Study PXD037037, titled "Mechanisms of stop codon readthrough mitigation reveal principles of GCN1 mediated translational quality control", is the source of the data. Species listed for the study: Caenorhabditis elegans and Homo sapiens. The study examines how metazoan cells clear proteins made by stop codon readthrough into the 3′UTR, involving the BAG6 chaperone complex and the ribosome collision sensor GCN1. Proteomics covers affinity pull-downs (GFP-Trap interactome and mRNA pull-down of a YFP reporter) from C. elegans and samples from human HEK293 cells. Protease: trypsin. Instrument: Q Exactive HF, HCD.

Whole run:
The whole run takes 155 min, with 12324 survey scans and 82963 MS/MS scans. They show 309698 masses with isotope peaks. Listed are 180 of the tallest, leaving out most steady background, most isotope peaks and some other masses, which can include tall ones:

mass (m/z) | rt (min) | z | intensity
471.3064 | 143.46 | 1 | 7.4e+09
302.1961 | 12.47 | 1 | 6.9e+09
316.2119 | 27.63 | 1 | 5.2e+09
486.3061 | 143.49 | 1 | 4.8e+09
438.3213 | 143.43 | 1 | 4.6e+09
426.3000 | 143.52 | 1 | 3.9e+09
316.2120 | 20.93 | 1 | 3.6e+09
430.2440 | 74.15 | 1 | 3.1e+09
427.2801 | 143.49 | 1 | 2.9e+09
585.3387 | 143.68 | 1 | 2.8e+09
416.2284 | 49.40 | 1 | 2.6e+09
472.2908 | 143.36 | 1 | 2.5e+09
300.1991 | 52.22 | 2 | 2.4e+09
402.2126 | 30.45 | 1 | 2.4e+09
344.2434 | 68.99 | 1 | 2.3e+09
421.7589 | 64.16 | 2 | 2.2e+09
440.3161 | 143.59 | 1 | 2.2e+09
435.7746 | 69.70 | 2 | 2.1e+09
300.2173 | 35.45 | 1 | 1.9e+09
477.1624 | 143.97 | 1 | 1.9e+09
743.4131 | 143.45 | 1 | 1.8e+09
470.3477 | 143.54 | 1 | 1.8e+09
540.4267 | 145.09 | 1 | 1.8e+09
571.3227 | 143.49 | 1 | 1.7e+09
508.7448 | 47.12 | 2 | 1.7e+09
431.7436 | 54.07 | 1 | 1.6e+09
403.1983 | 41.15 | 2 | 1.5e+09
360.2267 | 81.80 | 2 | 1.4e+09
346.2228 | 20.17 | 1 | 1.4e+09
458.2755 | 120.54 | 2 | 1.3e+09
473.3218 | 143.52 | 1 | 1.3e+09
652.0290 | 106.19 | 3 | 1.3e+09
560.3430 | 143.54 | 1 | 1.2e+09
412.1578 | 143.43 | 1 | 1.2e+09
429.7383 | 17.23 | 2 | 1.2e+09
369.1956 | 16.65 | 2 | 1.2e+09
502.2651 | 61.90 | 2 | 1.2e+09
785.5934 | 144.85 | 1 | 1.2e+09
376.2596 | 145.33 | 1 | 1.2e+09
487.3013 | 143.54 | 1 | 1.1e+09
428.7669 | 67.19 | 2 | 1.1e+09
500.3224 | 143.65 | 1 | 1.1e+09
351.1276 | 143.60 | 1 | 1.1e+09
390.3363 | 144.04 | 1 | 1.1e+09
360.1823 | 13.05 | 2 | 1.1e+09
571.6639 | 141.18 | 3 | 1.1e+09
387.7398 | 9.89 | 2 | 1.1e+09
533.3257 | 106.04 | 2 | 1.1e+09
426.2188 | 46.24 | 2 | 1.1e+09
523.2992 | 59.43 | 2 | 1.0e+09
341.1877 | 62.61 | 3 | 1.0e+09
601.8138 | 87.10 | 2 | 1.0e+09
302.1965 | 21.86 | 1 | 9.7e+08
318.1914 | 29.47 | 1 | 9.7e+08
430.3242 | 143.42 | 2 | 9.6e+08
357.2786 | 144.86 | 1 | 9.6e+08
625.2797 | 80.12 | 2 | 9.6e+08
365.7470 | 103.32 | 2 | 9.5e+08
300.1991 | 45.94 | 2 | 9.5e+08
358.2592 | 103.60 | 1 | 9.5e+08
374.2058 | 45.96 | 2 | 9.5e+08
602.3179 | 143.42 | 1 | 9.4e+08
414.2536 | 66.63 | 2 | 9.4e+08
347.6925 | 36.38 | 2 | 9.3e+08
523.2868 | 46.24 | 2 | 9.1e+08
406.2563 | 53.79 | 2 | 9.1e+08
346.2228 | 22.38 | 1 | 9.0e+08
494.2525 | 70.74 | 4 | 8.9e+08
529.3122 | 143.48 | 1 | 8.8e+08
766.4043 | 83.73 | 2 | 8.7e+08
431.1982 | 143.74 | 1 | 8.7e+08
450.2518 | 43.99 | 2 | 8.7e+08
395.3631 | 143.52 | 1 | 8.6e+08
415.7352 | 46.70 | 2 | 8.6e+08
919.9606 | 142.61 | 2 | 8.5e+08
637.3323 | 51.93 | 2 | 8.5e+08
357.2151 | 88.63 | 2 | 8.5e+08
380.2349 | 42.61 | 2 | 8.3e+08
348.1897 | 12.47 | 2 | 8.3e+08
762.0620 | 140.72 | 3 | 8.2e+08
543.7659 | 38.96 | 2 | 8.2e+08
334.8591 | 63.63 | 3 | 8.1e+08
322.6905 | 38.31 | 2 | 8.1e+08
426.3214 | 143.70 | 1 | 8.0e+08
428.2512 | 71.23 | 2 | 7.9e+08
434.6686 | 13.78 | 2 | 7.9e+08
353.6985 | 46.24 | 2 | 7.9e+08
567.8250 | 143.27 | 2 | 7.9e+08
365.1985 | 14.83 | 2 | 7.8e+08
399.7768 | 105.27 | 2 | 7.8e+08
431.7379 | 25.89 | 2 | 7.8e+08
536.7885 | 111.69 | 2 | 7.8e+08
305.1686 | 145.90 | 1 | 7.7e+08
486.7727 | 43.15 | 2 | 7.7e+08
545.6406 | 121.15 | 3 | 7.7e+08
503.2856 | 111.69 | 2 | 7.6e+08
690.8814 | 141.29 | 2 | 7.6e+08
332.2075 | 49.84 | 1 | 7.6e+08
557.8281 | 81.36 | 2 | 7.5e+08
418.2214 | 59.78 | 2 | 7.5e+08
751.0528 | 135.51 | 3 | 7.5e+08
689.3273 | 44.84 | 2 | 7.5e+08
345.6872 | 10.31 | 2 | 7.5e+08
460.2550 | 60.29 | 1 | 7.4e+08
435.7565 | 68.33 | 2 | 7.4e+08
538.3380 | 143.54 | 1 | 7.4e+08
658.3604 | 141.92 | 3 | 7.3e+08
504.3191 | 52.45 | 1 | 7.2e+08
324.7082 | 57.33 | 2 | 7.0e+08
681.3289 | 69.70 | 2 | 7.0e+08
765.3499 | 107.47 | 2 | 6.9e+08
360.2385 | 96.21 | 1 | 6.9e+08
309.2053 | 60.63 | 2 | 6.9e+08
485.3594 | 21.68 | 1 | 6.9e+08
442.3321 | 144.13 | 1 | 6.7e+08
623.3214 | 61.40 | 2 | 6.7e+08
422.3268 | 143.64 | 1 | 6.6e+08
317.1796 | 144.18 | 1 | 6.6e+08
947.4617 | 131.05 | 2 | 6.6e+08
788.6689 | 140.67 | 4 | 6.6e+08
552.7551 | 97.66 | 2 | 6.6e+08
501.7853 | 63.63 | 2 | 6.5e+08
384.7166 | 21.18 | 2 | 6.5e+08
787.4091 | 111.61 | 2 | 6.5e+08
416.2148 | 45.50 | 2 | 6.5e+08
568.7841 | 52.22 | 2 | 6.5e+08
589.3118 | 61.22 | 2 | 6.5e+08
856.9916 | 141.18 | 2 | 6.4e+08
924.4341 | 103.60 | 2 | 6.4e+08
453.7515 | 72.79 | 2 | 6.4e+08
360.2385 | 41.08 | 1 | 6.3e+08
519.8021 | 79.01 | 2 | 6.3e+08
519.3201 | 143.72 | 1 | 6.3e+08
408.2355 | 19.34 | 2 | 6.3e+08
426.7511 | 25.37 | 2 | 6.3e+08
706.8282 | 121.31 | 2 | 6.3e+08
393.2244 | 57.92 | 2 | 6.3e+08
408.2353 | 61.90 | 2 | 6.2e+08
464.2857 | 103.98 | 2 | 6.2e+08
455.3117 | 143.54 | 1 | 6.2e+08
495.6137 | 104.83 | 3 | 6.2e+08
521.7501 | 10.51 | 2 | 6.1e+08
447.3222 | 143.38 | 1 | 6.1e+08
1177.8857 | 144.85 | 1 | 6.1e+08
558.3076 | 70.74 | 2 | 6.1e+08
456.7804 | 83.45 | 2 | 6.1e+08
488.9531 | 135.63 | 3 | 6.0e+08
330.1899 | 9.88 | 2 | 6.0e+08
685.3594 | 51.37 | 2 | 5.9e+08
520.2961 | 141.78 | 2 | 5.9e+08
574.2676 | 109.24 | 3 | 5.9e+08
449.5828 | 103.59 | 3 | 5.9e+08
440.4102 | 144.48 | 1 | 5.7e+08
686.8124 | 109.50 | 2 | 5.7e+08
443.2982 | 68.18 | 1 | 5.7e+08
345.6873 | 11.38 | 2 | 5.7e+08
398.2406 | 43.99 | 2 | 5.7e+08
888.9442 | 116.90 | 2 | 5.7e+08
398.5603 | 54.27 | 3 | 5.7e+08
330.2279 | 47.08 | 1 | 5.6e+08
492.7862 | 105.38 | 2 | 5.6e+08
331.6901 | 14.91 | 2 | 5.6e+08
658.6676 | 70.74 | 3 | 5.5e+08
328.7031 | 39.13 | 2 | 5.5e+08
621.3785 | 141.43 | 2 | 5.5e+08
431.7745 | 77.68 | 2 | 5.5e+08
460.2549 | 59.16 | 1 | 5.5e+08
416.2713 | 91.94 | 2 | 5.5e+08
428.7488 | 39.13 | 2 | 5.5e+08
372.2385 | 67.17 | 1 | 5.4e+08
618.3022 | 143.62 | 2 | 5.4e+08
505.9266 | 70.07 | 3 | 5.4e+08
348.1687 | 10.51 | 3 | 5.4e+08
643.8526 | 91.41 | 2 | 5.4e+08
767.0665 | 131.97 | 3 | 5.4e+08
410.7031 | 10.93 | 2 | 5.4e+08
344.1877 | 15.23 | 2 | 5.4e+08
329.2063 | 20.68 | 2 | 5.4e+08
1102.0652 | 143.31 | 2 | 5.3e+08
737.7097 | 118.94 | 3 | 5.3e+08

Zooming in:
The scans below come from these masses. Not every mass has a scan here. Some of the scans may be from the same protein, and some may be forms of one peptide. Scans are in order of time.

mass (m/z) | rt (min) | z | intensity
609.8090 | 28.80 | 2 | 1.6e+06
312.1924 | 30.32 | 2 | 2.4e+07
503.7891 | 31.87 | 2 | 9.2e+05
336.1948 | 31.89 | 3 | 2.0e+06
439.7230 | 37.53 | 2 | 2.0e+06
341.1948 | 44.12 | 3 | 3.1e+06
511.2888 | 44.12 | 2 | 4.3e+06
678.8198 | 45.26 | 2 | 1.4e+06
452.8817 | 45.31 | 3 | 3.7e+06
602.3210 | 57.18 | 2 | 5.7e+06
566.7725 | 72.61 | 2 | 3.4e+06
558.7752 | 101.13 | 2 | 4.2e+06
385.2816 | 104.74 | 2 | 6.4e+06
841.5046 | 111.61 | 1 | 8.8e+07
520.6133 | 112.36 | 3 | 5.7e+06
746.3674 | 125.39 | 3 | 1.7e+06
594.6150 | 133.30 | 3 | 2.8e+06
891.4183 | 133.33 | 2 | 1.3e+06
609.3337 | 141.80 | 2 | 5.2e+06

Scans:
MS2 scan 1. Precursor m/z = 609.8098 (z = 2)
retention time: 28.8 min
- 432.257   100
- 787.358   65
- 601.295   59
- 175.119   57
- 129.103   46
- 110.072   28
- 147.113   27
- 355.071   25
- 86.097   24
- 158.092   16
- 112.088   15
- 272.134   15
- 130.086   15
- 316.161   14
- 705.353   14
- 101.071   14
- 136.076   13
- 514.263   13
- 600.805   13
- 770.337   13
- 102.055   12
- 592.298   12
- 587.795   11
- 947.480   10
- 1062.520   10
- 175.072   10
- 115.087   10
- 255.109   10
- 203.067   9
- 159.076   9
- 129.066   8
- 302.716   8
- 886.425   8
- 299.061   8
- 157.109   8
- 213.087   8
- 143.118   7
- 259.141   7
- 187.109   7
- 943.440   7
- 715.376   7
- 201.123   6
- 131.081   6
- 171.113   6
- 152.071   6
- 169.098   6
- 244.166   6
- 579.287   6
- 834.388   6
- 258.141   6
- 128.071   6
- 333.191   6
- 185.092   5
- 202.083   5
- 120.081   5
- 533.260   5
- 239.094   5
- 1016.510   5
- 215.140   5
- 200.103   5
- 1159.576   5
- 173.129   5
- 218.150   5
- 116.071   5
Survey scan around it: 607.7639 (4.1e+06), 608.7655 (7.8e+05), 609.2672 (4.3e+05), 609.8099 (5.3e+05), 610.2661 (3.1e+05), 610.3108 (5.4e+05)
Peak assignments:
m/z 175.12: y1
m/z 333.19: y3
m/z 432.26: y4
m/z 705.35: y7
m/z 834.39: y8
m/z 947.48: y9
m/z 272.13: b2
m/z 514.26: b4
m/z 787.36: b7
m/z 886.43: b8
m/z 943.44: b9
m/z 157.11: y1-H2O
m/z 158.09: y1-NH3
m/z 259.14: y2-NH3
m/z 316.16: y3-NH3
m/z 255.11: b2-NH3
m/z 770.34: b7-NH3
m/z 600.81: precursor-H2O^2
m/z 601.30: precursor-NH3^2
m/z 131.08: internal GT-CO
m/z 159.08: internal GT
m/z 86.10: imm(L/I)
m/z 102.06: imm(E)
m/z 112.09: imm(R-NH3)
Matches:
1. RDIEGTDVGTR: 99%

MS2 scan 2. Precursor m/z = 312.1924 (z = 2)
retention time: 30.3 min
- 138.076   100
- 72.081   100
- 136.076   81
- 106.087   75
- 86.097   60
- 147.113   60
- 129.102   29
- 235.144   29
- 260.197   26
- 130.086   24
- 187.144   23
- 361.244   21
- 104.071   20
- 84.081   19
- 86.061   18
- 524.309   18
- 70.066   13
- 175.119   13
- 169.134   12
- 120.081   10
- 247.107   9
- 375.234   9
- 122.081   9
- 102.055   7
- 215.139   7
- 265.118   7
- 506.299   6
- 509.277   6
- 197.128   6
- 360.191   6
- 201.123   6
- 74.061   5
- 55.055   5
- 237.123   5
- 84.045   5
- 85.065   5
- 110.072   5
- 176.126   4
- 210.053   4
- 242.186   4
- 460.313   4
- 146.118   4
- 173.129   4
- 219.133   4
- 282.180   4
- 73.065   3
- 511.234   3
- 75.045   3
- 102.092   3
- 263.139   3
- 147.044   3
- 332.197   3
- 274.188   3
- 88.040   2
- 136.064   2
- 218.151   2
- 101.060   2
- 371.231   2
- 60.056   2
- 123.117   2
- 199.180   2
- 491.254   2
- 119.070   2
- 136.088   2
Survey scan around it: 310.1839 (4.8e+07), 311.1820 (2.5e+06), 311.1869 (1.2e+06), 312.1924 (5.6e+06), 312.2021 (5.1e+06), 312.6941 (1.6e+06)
Peak assignments: -
Matches: unassigned

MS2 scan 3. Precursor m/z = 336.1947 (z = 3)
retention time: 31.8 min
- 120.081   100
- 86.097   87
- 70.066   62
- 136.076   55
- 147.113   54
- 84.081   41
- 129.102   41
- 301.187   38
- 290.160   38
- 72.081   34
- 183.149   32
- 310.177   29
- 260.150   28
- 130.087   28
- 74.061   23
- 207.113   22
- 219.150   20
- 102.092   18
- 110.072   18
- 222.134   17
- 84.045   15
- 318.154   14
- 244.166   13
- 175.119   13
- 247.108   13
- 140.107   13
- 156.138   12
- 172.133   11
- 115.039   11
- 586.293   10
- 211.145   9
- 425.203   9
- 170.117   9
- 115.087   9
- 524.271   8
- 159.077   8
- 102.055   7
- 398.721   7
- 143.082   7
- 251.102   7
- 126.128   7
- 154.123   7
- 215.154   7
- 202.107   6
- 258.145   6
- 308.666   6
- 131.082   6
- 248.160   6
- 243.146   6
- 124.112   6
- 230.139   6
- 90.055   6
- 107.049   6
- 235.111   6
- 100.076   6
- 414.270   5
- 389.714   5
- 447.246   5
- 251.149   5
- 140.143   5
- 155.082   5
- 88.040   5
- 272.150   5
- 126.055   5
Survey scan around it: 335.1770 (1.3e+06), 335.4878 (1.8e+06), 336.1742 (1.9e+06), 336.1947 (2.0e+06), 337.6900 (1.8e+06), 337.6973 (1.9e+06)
Peak assignments:
m/z 147.11: y1
m/z 74.06: y1^2
m/z 586.29: y6
m/z 398.72: y8^2
m/z 447.25: y9^2
m/z 211.15: b2
m/z 129.10: y1-H2O
m/z 130.09: y1-NH3
m/z 389.71: y8-H2O^2
m/z 183.15: a2
m/z 70.07: imm(P)
m/z 84.08: imm(K-NH3)
m/z 86.10: imm(L/I)
m/z 110.07: imm(H)
Matches:
1. IPPIGTSGHK: 90%

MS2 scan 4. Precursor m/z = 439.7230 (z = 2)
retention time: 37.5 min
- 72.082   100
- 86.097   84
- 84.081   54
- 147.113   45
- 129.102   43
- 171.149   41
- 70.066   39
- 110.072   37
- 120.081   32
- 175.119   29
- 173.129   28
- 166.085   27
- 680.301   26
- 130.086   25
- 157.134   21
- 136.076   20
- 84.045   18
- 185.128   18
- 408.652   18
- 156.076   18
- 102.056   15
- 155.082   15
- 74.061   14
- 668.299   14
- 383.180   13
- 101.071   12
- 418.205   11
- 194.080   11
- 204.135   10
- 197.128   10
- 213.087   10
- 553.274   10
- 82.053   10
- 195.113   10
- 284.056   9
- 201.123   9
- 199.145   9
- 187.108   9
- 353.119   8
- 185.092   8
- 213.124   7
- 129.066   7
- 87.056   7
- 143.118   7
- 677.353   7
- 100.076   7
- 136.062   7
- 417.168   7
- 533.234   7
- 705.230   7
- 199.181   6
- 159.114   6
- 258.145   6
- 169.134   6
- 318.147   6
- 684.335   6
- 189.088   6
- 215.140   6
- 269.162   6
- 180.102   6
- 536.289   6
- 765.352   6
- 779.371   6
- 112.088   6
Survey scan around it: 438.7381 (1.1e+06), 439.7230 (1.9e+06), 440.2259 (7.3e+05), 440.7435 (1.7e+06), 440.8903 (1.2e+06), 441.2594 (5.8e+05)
Peak assignments:
m/z 175.12: y1
m/z 418.21: y3
m/z 533.23: y4
m/z 680.30: y5
m/z 779.37: y6
m/z 199.15: b2
m/z 171.15: a2
m/z 72.08: imm(V)
m/z 84.05: imm(E-H2O)
m/z 87.06: imm(N)
m/z 102.06: imm(E)
m/z 112.09: imm(R-NH3)
m/z 120.08: imm(F)
Matches:
1. VVFDNER: 95%

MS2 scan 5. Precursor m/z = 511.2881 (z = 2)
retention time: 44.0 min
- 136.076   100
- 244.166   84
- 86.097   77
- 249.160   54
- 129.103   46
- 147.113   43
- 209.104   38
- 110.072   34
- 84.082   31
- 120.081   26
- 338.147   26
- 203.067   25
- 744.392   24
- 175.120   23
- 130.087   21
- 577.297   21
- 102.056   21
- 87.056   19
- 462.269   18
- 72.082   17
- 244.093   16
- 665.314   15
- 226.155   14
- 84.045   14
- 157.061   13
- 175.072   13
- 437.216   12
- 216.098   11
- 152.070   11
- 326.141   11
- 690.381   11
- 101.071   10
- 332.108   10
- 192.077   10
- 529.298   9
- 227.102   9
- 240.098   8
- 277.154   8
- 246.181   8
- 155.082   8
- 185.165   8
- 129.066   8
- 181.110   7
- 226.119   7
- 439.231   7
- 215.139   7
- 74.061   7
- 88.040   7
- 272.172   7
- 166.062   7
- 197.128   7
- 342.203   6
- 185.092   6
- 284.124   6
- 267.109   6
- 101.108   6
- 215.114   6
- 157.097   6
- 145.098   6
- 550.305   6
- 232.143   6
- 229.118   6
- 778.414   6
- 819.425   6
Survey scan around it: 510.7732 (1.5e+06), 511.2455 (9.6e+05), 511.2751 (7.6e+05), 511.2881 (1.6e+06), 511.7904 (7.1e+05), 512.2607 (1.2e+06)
Peak assignments:
m/z 147.11: y1
m/z 244.17: y2
m/z 209.10: b2
m/z 338.15: b3
m/z 437.22: b4
m/z 550.31: b5
m/z 778.41: b7
m/z 129.10: y1-H2O
m/z 130.09: y1-NH3
m/z 226.16: y2-H2O
m/z 181.11: a2
m/z 342.20: internal EVL
m/z 72.08: imm(V)
m/z 84.05: imm(E-H2O)
m/z 84.08: imm(K-NH3)
m/z 86.10: imm(L/I)
m/z 88.04: imm(D)
m/z 101.11: imm(K)
m/z 102.06: imm(E)
m/z 110.07: imm(H)
Matches:
1. AHEVLLDPK: 99%

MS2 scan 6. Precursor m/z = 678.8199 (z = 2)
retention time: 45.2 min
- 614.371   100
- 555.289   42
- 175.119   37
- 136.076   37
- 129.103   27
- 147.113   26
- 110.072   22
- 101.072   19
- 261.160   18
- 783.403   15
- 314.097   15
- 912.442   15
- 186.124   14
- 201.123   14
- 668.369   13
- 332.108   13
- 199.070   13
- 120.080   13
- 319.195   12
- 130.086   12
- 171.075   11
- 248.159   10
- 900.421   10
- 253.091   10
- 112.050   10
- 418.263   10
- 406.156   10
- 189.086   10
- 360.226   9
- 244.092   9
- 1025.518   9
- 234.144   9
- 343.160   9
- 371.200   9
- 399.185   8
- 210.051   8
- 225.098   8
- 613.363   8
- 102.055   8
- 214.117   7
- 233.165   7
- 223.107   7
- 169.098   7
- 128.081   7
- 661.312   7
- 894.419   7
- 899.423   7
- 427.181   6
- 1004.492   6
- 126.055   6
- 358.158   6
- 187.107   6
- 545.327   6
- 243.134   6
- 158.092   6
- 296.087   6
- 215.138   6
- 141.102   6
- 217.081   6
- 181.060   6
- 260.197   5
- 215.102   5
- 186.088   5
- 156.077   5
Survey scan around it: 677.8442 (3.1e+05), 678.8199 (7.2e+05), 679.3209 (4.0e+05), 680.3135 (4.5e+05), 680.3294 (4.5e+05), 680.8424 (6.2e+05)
Peak assignments:
m/z 147.11: y1
m/z 234.14: y2
m/z 371.20: y3
m/z 555.29: y5
m/z 668.37: y6
m/z 783.40: y7
m/z 912.44: y8
m/z 1025.52: y9
m/z 217.08: b2
m/z 332.11: b3
m/z 129.10: y1-H2O
m/z 130.09: y1-NH3
m/z 894.42: y8-H2O
m/z 199.07: b2-H2O
m/z 314.10: b3-H2O
m/z 427.18: b4-H2O
m/z 102.06: a1
m/z 189.09: a2
m/z 358.16: internal DLE
m/z 110.07: imm(H)
Matches:
1. ESDLEDLPSHSK: 99%

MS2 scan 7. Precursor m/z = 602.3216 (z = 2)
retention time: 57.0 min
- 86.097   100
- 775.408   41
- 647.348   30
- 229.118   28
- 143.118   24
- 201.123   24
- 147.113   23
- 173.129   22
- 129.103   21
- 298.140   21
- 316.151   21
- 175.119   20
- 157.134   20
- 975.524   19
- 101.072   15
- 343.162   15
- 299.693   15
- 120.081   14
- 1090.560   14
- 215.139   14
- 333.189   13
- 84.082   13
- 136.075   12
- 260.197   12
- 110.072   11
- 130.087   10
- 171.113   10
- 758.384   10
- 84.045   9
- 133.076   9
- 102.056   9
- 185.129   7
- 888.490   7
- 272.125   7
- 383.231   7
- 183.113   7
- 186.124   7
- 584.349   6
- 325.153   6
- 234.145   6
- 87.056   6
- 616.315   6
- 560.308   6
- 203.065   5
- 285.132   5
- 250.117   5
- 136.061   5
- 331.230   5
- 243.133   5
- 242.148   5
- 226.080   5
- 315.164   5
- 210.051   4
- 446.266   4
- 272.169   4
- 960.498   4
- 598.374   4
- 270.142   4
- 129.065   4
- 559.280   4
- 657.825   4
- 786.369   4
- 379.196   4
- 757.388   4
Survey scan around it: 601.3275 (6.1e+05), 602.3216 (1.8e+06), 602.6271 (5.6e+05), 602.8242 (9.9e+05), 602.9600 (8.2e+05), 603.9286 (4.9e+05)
Peak assignments:
m/z 175.12: y1
m/z 333.19: y3
m/z 647.35: y6
m/z 775.41: y7
m/z 888.49: y8
m/z 975.52: y9
m/z 1090.56: y10
m/z 229.12: b2
m/z 316.15: b3
m/z 758.38: y7-NH3
m/z 298.14: b3-H2O
m/z 201.12: a2
m/z 143.12: internal IG-CO
m/z 171.11: internal IG
m/z 203.07: internal DS
m/z 242.15: internal IQ
m/z 315.16: internal SNI
m/z 84.05: imm(Q-NH3)
m/z 86.10: imm(L/I)
m/z 87.06: imm(N)
m/z 101.07: imm(Q)
Matches:
1. IDSIQSNIGTR: 99%

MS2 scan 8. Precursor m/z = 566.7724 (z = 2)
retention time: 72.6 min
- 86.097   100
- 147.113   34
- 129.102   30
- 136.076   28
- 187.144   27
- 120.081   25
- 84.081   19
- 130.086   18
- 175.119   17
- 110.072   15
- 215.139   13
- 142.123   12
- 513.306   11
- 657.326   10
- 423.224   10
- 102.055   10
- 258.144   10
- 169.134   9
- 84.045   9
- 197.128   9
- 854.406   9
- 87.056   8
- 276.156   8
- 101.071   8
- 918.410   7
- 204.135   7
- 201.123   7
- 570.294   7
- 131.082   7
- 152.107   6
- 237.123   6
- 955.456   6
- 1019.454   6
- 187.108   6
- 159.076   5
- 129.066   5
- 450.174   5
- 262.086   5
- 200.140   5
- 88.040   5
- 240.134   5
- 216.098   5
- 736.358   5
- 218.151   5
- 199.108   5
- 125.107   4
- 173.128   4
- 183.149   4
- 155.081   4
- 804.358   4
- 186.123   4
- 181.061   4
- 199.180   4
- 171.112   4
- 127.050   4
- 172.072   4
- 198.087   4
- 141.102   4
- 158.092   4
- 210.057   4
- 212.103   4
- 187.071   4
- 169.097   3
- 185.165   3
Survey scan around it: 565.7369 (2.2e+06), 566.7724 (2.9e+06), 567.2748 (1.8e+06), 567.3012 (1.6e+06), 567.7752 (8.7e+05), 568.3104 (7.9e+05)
Peak assignments:
m/z 147.11: y1
m/z 276.16: y2
m/z 423.22: y3
m/z 570.29: y4
m/z 657.33: y5
m/z 804.36: y6
m/z 918.41: y7
m/z 1019.45: y8
m/z 215.14: b2
m/z 129.10: y1-H2O
m/z 130.09: y1-NH3
m/z 258.14: y2-H2O
m/z 854.41: y7-CH4SO
m/z 955.46: y8-CH4SO
m/z 197.13: b2-H2O
m/z 187.14: a2
m/z 198.09: internal TN-H2O
m/z 216.10: internal TN
m/z 262.09: internal NM(ox)
m/z 84.05: imm(E-H2O)
m/z 84.08: imm(K-NH3)
m/z 86.10: imm(L/I)
m/z 87.06: imm(N)
m/z 102.06: imm(E)
m/z 120.08: imm(F)
Matches:
1. LTNM(ox)SFFEK: 99%

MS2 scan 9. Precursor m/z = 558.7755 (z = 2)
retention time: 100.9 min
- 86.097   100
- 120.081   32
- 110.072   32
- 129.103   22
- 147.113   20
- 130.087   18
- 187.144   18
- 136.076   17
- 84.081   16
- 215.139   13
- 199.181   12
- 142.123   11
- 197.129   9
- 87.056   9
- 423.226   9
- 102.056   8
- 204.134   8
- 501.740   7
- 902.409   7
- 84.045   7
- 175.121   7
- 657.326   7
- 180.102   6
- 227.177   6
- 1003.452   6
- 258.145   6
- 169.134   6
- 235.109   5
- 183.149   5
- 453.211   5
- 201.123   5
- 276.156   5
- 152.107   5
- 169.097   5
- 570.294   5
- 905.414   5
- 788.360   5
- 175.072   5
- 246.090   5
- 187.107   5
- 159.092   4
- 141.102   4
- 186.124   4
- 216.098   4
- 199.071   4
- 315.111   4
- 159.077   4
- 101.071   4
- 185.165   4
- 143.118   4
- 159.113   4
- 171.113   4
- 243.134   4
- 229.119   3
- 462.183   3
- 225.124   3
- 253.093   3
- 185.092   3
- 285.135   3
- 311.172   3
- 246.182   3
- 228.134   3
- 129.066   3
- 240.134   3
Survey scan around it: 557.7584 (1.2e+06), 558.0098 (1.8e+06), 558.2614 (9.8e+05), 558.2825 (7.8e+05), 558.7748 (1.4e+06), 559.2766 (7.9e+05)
Relative to scan 8, this peptide measures about 15.99 Da lighter. The peaks in common include that scan's b2, y1, y2, y3, y4 and y5. Shifted by that mass: that scan's y6 to 788.36, y7 to 902.41, y8 to 1003.45.
Peak assignments:
m/z 147.11: y1
m/z 276.16: y2
m/z 423.23: y3
m/z 570.29: y4
m/z 657.33: y5
m/z 788.36: y6
m/z 902.41: y7
m/z 1003.45: y8
m/z 215.14: b2
m/z 129.10: y1-H2O
m/z 130.09: y1-NH3
m/z 258.15: y2-H2O
m/z 197.13: b2-H2O
m/z 311.17: b3-H2O
m/z 187.14: a2
m/z 216.10: internal TN
m/z 235.11: internal SF
m/z 246.09: internal NM
m/z 84.05: imm(E-H2O)
m/z 84.08: imm(K-NH3)
m/z 86.10: imm(L/I)
m/z 87.06: imm(N)
m/z 102.06: imm(E)
m/z 120.08: imm(F)
Matches:
1. LTNMSFFEK: 99%

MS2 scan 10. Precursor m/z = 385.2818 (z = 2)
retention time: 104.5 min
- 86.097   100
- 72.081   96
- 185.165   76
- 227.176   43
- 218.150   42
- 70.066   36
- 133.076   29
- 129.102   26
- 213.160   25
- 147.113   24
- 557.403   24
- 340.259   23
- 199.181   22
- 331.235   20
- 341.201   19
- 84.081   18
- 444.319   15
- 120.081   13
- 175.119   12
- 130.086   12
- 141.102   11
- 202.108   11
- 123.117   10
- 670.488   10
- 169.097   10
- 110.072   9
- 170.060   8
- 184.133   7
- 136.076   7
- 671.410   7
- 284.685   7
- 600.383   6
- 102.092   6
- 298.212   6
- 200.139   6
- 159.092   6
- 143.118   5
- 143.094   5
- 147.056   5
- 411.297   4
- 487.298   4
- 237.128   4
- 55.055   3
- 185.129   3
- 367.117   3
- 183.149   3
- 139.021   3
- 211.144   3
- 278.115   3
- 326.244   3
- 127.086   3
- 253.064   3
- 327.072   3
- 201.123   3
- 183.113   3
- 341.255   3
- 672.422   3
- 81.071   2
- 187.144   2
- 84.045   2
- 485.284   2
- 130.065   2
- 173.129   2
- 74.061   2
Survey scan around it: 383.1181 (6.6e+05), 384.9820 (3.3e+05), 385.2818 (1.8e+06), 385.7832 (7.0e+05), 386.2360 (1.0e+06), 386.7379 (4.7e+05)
Peak assignments:
m/z 147.11: y1
m/z 218.15: y2
m/z 331.24: y3
m/z 444.32: y4
m/z 557.40: y5
m/z 670.49: y6
m/z 213.16: b2
m/z 326.24: b3
m/z 129.10: y1-H2O
m/z 130.09: y1-NH3
m/z 200.14: y2-H2O
m/z 201.12: y2-NH3
m/z 185.17: a2
m/z 185.13: internal IA
m/z 199.18: internal LL-CO
m/z 227.18: internal LL
m/z 298.21: internal LIA
m/z 340.26: internal LLL
m/z 411.30: internal LLIA
m/z 72.08: imm(V)
m/z 84.08: imm(K-NH3)
m/z 86.10: imm(L/I)
Matches:
1. VLLLIAK: 95%

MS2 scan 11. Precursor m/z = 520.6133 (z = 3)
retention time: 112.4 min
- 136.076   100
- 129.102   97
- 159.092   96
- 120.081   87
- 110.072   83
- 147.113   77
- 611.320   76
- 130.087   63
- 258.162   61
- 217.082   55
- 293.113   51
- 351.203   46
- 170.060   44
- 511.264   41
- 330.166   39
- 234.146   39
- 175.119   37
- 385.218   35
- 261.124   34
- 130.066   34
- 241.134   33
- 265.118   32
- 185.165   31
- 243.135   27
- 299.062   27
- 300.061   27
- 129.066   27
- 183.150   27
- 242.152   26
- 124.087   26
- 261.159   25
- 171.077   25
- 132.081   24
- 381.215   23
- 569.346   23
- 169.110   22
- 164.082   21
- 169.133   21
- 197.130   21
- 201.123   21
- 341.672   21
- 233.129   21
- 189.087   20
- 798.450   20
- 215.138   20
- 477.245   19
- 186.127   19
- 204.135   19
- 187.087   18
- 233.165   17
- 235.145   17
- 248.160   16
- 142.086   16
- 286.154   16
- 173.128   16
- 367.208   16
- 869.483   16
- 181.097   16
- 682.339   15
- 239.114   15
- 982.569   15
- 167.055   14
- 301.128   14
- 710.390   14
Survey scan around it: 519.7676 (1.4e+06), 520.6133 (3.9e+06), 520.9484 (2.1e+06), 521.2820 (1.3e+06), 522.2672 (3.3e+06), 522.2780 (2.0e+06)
Peak assignments:
m/z 147.11: y1
m/z 248.16: y2
m/z 385.22: y3
m/z 569.35: y5
m/z 798.45: y7
m/z 869.48: y8
m/z 982.57: y9
m/z 286.15: b2
m/z 129.10: y1-H2O
m/z 130.09: y1-NH3
m/z 367.21: y3-H2O
m/z 258.16: a2
m/z 110.07: imm(H)
m/z 136.08: imm(Y)
m/z 159.09: imm(W)
Matches:
1. WVYELATQAIHTK: 99%
Apparently also in the isolation window: TDLVPYFGK (2+, m/z 520.28): y2 204.14, b2 217.08, b3 330.17, y3 351.20, y5 611.32, y6 710.39

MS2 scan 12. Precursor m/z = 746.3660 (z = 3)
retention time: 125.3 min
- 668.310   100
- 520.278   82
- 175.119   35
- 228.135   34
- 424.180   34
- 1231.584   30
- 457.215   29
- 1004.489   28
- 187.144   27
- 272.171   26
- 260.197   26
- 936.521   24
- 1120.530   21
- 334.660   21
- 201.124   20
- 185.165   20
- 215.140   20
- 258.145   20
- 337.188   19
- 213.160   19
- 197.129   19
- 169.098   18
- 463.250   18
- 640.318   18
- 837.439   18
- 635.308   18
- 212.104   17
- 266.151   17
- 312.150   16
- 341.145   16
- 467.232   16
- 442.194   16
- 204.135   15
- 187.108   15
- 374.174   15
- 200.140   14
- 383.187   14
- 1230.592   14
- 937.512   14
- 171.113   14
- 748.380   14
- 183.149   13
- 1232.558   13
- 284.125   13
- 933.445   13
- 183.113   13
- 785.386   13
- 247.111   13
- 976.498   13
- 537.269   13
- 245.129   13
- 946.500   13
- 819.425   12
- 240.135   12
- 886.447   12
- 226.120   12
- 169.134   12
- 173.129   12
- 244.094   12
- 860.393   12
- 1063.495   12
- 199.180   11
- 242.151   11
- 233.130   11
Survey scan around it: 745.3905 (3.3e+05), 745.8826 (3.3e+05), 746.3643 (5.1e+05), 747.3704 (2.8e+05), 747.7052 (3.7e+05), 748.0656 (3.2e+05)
Peak assignments:
m/z 520.28: y4
m/z 635.31: y5
m/z 748.38: y6
m/z 819.43: y7
m/z 1063.50: y9
m/z 1120.53: y10
m/z 785.39: y15^2
m/z 457.22: b4
m/z 668.31: b6
m/z 334.66: b6^2
m/z 383.19: b7^2
m/z 933.45: b9
m/z 467.23: b9^2
m/z 1004.49: b10
m/z 258.15: y2-H2O
m/z 374.17: b7-H2O^2
m/z 640.32: a6
m/z 976.50: a10
m/z 240.14: internal PAA
m/z 242.15: internal ALG
m/z 266.15: internal PPA
m/z 337.19: internal PPAA
Matches:
1. DRANPNPPAALGDEALDPFEK: 99%

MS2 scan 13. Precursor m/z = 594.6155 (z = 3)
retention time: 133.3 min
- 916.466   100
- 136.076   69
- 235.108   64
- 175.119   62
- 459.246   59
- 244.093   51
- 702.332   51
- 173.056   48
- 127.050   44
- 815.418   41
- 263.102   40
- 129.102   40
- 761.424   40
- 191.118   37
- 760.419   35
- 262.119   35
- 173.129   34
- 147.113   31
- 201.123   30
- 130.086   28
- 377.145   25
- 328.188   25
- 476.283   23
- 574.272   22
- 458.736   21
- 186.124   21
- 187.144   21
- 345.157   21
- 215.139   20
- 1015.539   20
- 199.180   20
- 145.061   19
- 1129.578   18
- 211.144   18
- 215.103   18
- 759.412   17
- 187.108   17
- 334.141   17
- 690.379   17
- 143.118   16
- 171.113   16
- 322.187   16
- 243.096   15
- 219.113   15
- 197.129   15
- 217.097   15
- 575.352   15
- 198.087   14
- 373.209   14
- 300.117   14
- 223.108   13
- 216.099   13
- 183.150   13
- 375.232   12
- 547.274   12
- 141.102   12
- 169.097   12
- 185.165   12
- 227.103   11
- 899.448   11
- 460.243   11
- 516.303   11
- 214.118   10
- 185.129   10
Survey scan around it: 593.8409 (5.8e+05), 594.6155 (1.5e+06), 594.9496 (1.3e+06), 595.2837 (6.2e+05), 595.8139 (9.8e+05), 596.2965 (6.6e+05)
Peak assignments:
m/z 175.12: y1
m/z 322.19: y2
m/z 459.25: y3
m/z 574.27: y4
m/z 702.33: y5
m/z 815.42: y6
m/z 916.47: y7
m/z 458.74: y7^2
m/z 1015.54: y8
m/z 1129.58: y9
m/z 173.06: b2
m/z 244.09: b3
m/z 145.06: a2
m/z 216.10: a3
m/z 334.14: internal DAF
m/z 377.15: internal DFN
Matches:
1. GDAFDFNVTLQDHFR: 99%

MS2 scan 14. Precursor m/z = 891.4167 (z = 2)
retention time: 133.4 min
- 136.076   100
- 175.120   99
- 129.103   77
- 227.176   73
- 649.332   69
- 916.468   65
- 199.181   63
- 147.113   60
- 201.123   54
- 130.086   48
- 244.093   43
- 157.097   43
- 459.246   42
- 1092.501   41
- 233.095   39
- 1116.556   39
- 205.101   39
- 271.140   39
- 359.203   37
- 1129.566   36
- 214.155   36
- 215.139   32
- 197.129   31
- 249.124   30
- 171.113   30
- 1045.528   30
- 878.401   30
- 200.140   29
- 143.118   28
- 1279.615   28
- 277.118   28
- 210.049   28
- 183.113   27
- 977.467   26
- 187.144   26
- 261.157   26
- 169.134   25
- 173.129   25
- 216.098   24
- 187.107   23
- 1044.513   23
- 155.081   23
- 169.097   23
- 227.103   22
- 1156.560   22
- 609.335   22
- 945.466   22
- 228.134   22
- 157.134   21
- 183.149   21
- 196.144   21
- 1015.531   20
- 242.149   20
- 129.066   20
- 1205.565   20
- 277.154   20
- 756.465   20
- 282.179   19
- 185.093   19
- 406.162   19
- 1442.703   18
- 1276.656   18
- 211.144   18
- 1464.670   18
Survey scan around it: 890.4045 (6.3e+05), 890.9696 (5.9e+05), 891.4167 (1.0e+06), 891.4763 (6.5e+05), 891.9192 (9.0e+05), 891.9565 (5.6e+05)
Same neutral mass as scan 13, in a different charge state and at about the same time. Recurring here: scan 13's b3, y1, y3, y7, y8 and y9.
Peak assignments:
m/z 175.12: y1
m/z 459.25: y3
m/z 916.47: y7
m/z 1015.53: y8
m/z 1129.57: y9
m/z 1276.66: y10
m/z 244.09: b3
m/z 216.10: a3
Matches:
1. GDAFDFNVTLQDHFR: 99%

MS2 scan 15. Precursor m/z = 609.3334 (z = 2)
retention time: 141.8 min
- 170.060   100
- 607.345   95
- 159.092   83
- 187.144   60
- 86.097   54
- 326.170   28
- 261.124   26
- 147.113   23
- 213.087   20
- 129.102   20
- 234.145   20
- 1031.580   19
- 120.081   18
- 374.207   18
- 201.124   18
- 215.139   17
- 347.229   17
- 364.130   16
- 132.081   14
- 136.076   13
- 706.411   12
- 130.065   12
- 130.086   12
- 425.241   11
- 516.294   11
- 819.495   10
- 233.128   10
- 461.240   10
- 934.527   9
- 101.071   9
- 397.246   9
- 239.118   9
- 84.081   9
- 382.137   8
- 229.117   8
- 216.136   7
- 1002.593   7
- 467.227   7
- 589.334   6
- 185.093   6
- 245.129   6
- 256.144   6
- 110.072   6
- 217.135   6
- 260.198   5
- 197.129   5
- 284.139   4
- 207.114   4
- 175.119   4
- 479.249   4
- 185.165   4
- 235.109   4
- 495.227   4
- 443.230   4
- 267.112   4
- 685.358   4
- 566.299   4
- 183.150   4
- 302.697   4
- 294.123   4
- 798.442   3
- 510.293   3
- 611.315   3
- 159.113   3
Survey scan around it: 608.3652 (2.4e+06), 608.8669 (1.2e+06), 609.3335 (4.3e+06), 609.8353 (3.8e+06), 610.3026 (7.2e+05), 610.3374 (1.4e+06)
Peak assignments:
m/z 147.11: y1
m/z 234.15: y2
m/z 347.23: y3
m/z 510.29: y4
m/z 607.35: y5
m/z 706.41: y6
m/z 819.50: y7
m/z 934.53: y8
m/z 1031.58: y9
m/z 516.29: y9^2
m/z 284.14: b2
m/z 611.32: b5
m/z 129.10: y1-H2O
m/z 130.09: y1-NH3
m/z 216.14: y2-H2O
m/z 589.33: y5-H2O
m/z 256.14: a2
m/z 185.09: internal PD-CO
m/z 197.13: internal VP
m/z 201.12: internal LS
m/z 213.09: internal PD
m/z 229.12: internal DL
m/z 233.13: internal PY-CO
m/z 261.12: internal PY
m/z 326.17: internal PDL
m/z 374.21: internal PYL
m/z 425.24: internal PDLV
m/z 461.24: internal PYLS
m/z 685.36: internal PDLVPY
m/z 84.08: imm(K-NH3)
m/z 86.10: imm(L/I)
m/z 136.08: imm(Y)
m/z 159.09: imm(W)
Matches:
1. WPDLVPYLSK: 99%

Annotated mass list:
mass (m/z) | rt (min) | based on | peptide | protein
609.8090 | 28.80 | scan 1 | RDIEGTDVGTR | xpo-2
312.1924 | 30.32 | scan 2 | unknown | -
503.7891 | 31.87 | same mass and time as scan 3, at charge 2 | IPPIGTSGHK | ncap-1
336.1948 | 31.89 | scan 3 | IPPIGTSGHK | ncap-1
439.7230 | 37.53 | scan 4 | VVFDNER | Rad60/SUMO-like domain-containing protein (Q22144)
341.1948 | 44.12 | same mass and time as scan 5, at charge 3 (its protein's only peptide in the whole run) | AHEVLLDPK | dnj-9 (rests on one peptide)
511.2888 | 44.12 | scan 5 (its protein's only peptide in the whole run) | AHEVLLDPK | dnj-9 (rests on one peptide)
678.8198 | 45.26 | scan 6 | ESDLEDLPSHSK | slc-30a9
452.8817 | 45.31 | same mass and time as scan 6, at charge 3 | ESDLEDLPSHSK | slc-30a9
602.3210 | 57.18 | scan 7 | IDSIQSNIGTR | csn-2
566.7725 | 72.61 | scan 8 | LTNM(ox)SFFEK | Activin_recp domain-containing protein (Q7K7C1)
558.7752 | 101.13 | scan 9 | LTNMSFFEK | Activin_recp domain-containing protein (Q7K7C1)
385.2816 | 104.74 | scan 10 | VLLLIAK | xpo-2
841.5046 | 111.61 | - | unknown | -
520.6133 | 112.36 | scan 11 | WVYELATQAIHTK | csn-2
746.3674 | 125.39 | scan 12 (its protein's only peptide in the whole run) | DRANPNPPAALGDEALDPFEK | gly-10 (rests on one peptide)
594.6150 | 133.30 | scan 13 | GDAFDFNVTLQDHFR | ncap-1
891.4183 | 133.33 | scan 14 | GDAFDFNVTLQDHFR | ncap-1
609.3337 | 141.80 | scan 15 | WPDLVPYLSK | xpo-2

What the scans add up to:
- Scans 1, 10 and 15: 3 peptides of Exportin-2 (xpo-2, Q965V4). These scans cover residues 121-130, 206-212 and 366-376 of its 938 residues.
- Scans 3, 13 and 14: 2 peptides of NECAP PHear domain-containing protein (ncap-1, Q9N489). These scans cover residues 19-28 and 110-124 of its 236 residues.
- Scans 7 and 11: 2 peptides of COP9 signalosome complex subunit 2 (csn-2, O01422). These scans cover residues 213-225 and 482-492 of its 495 residues.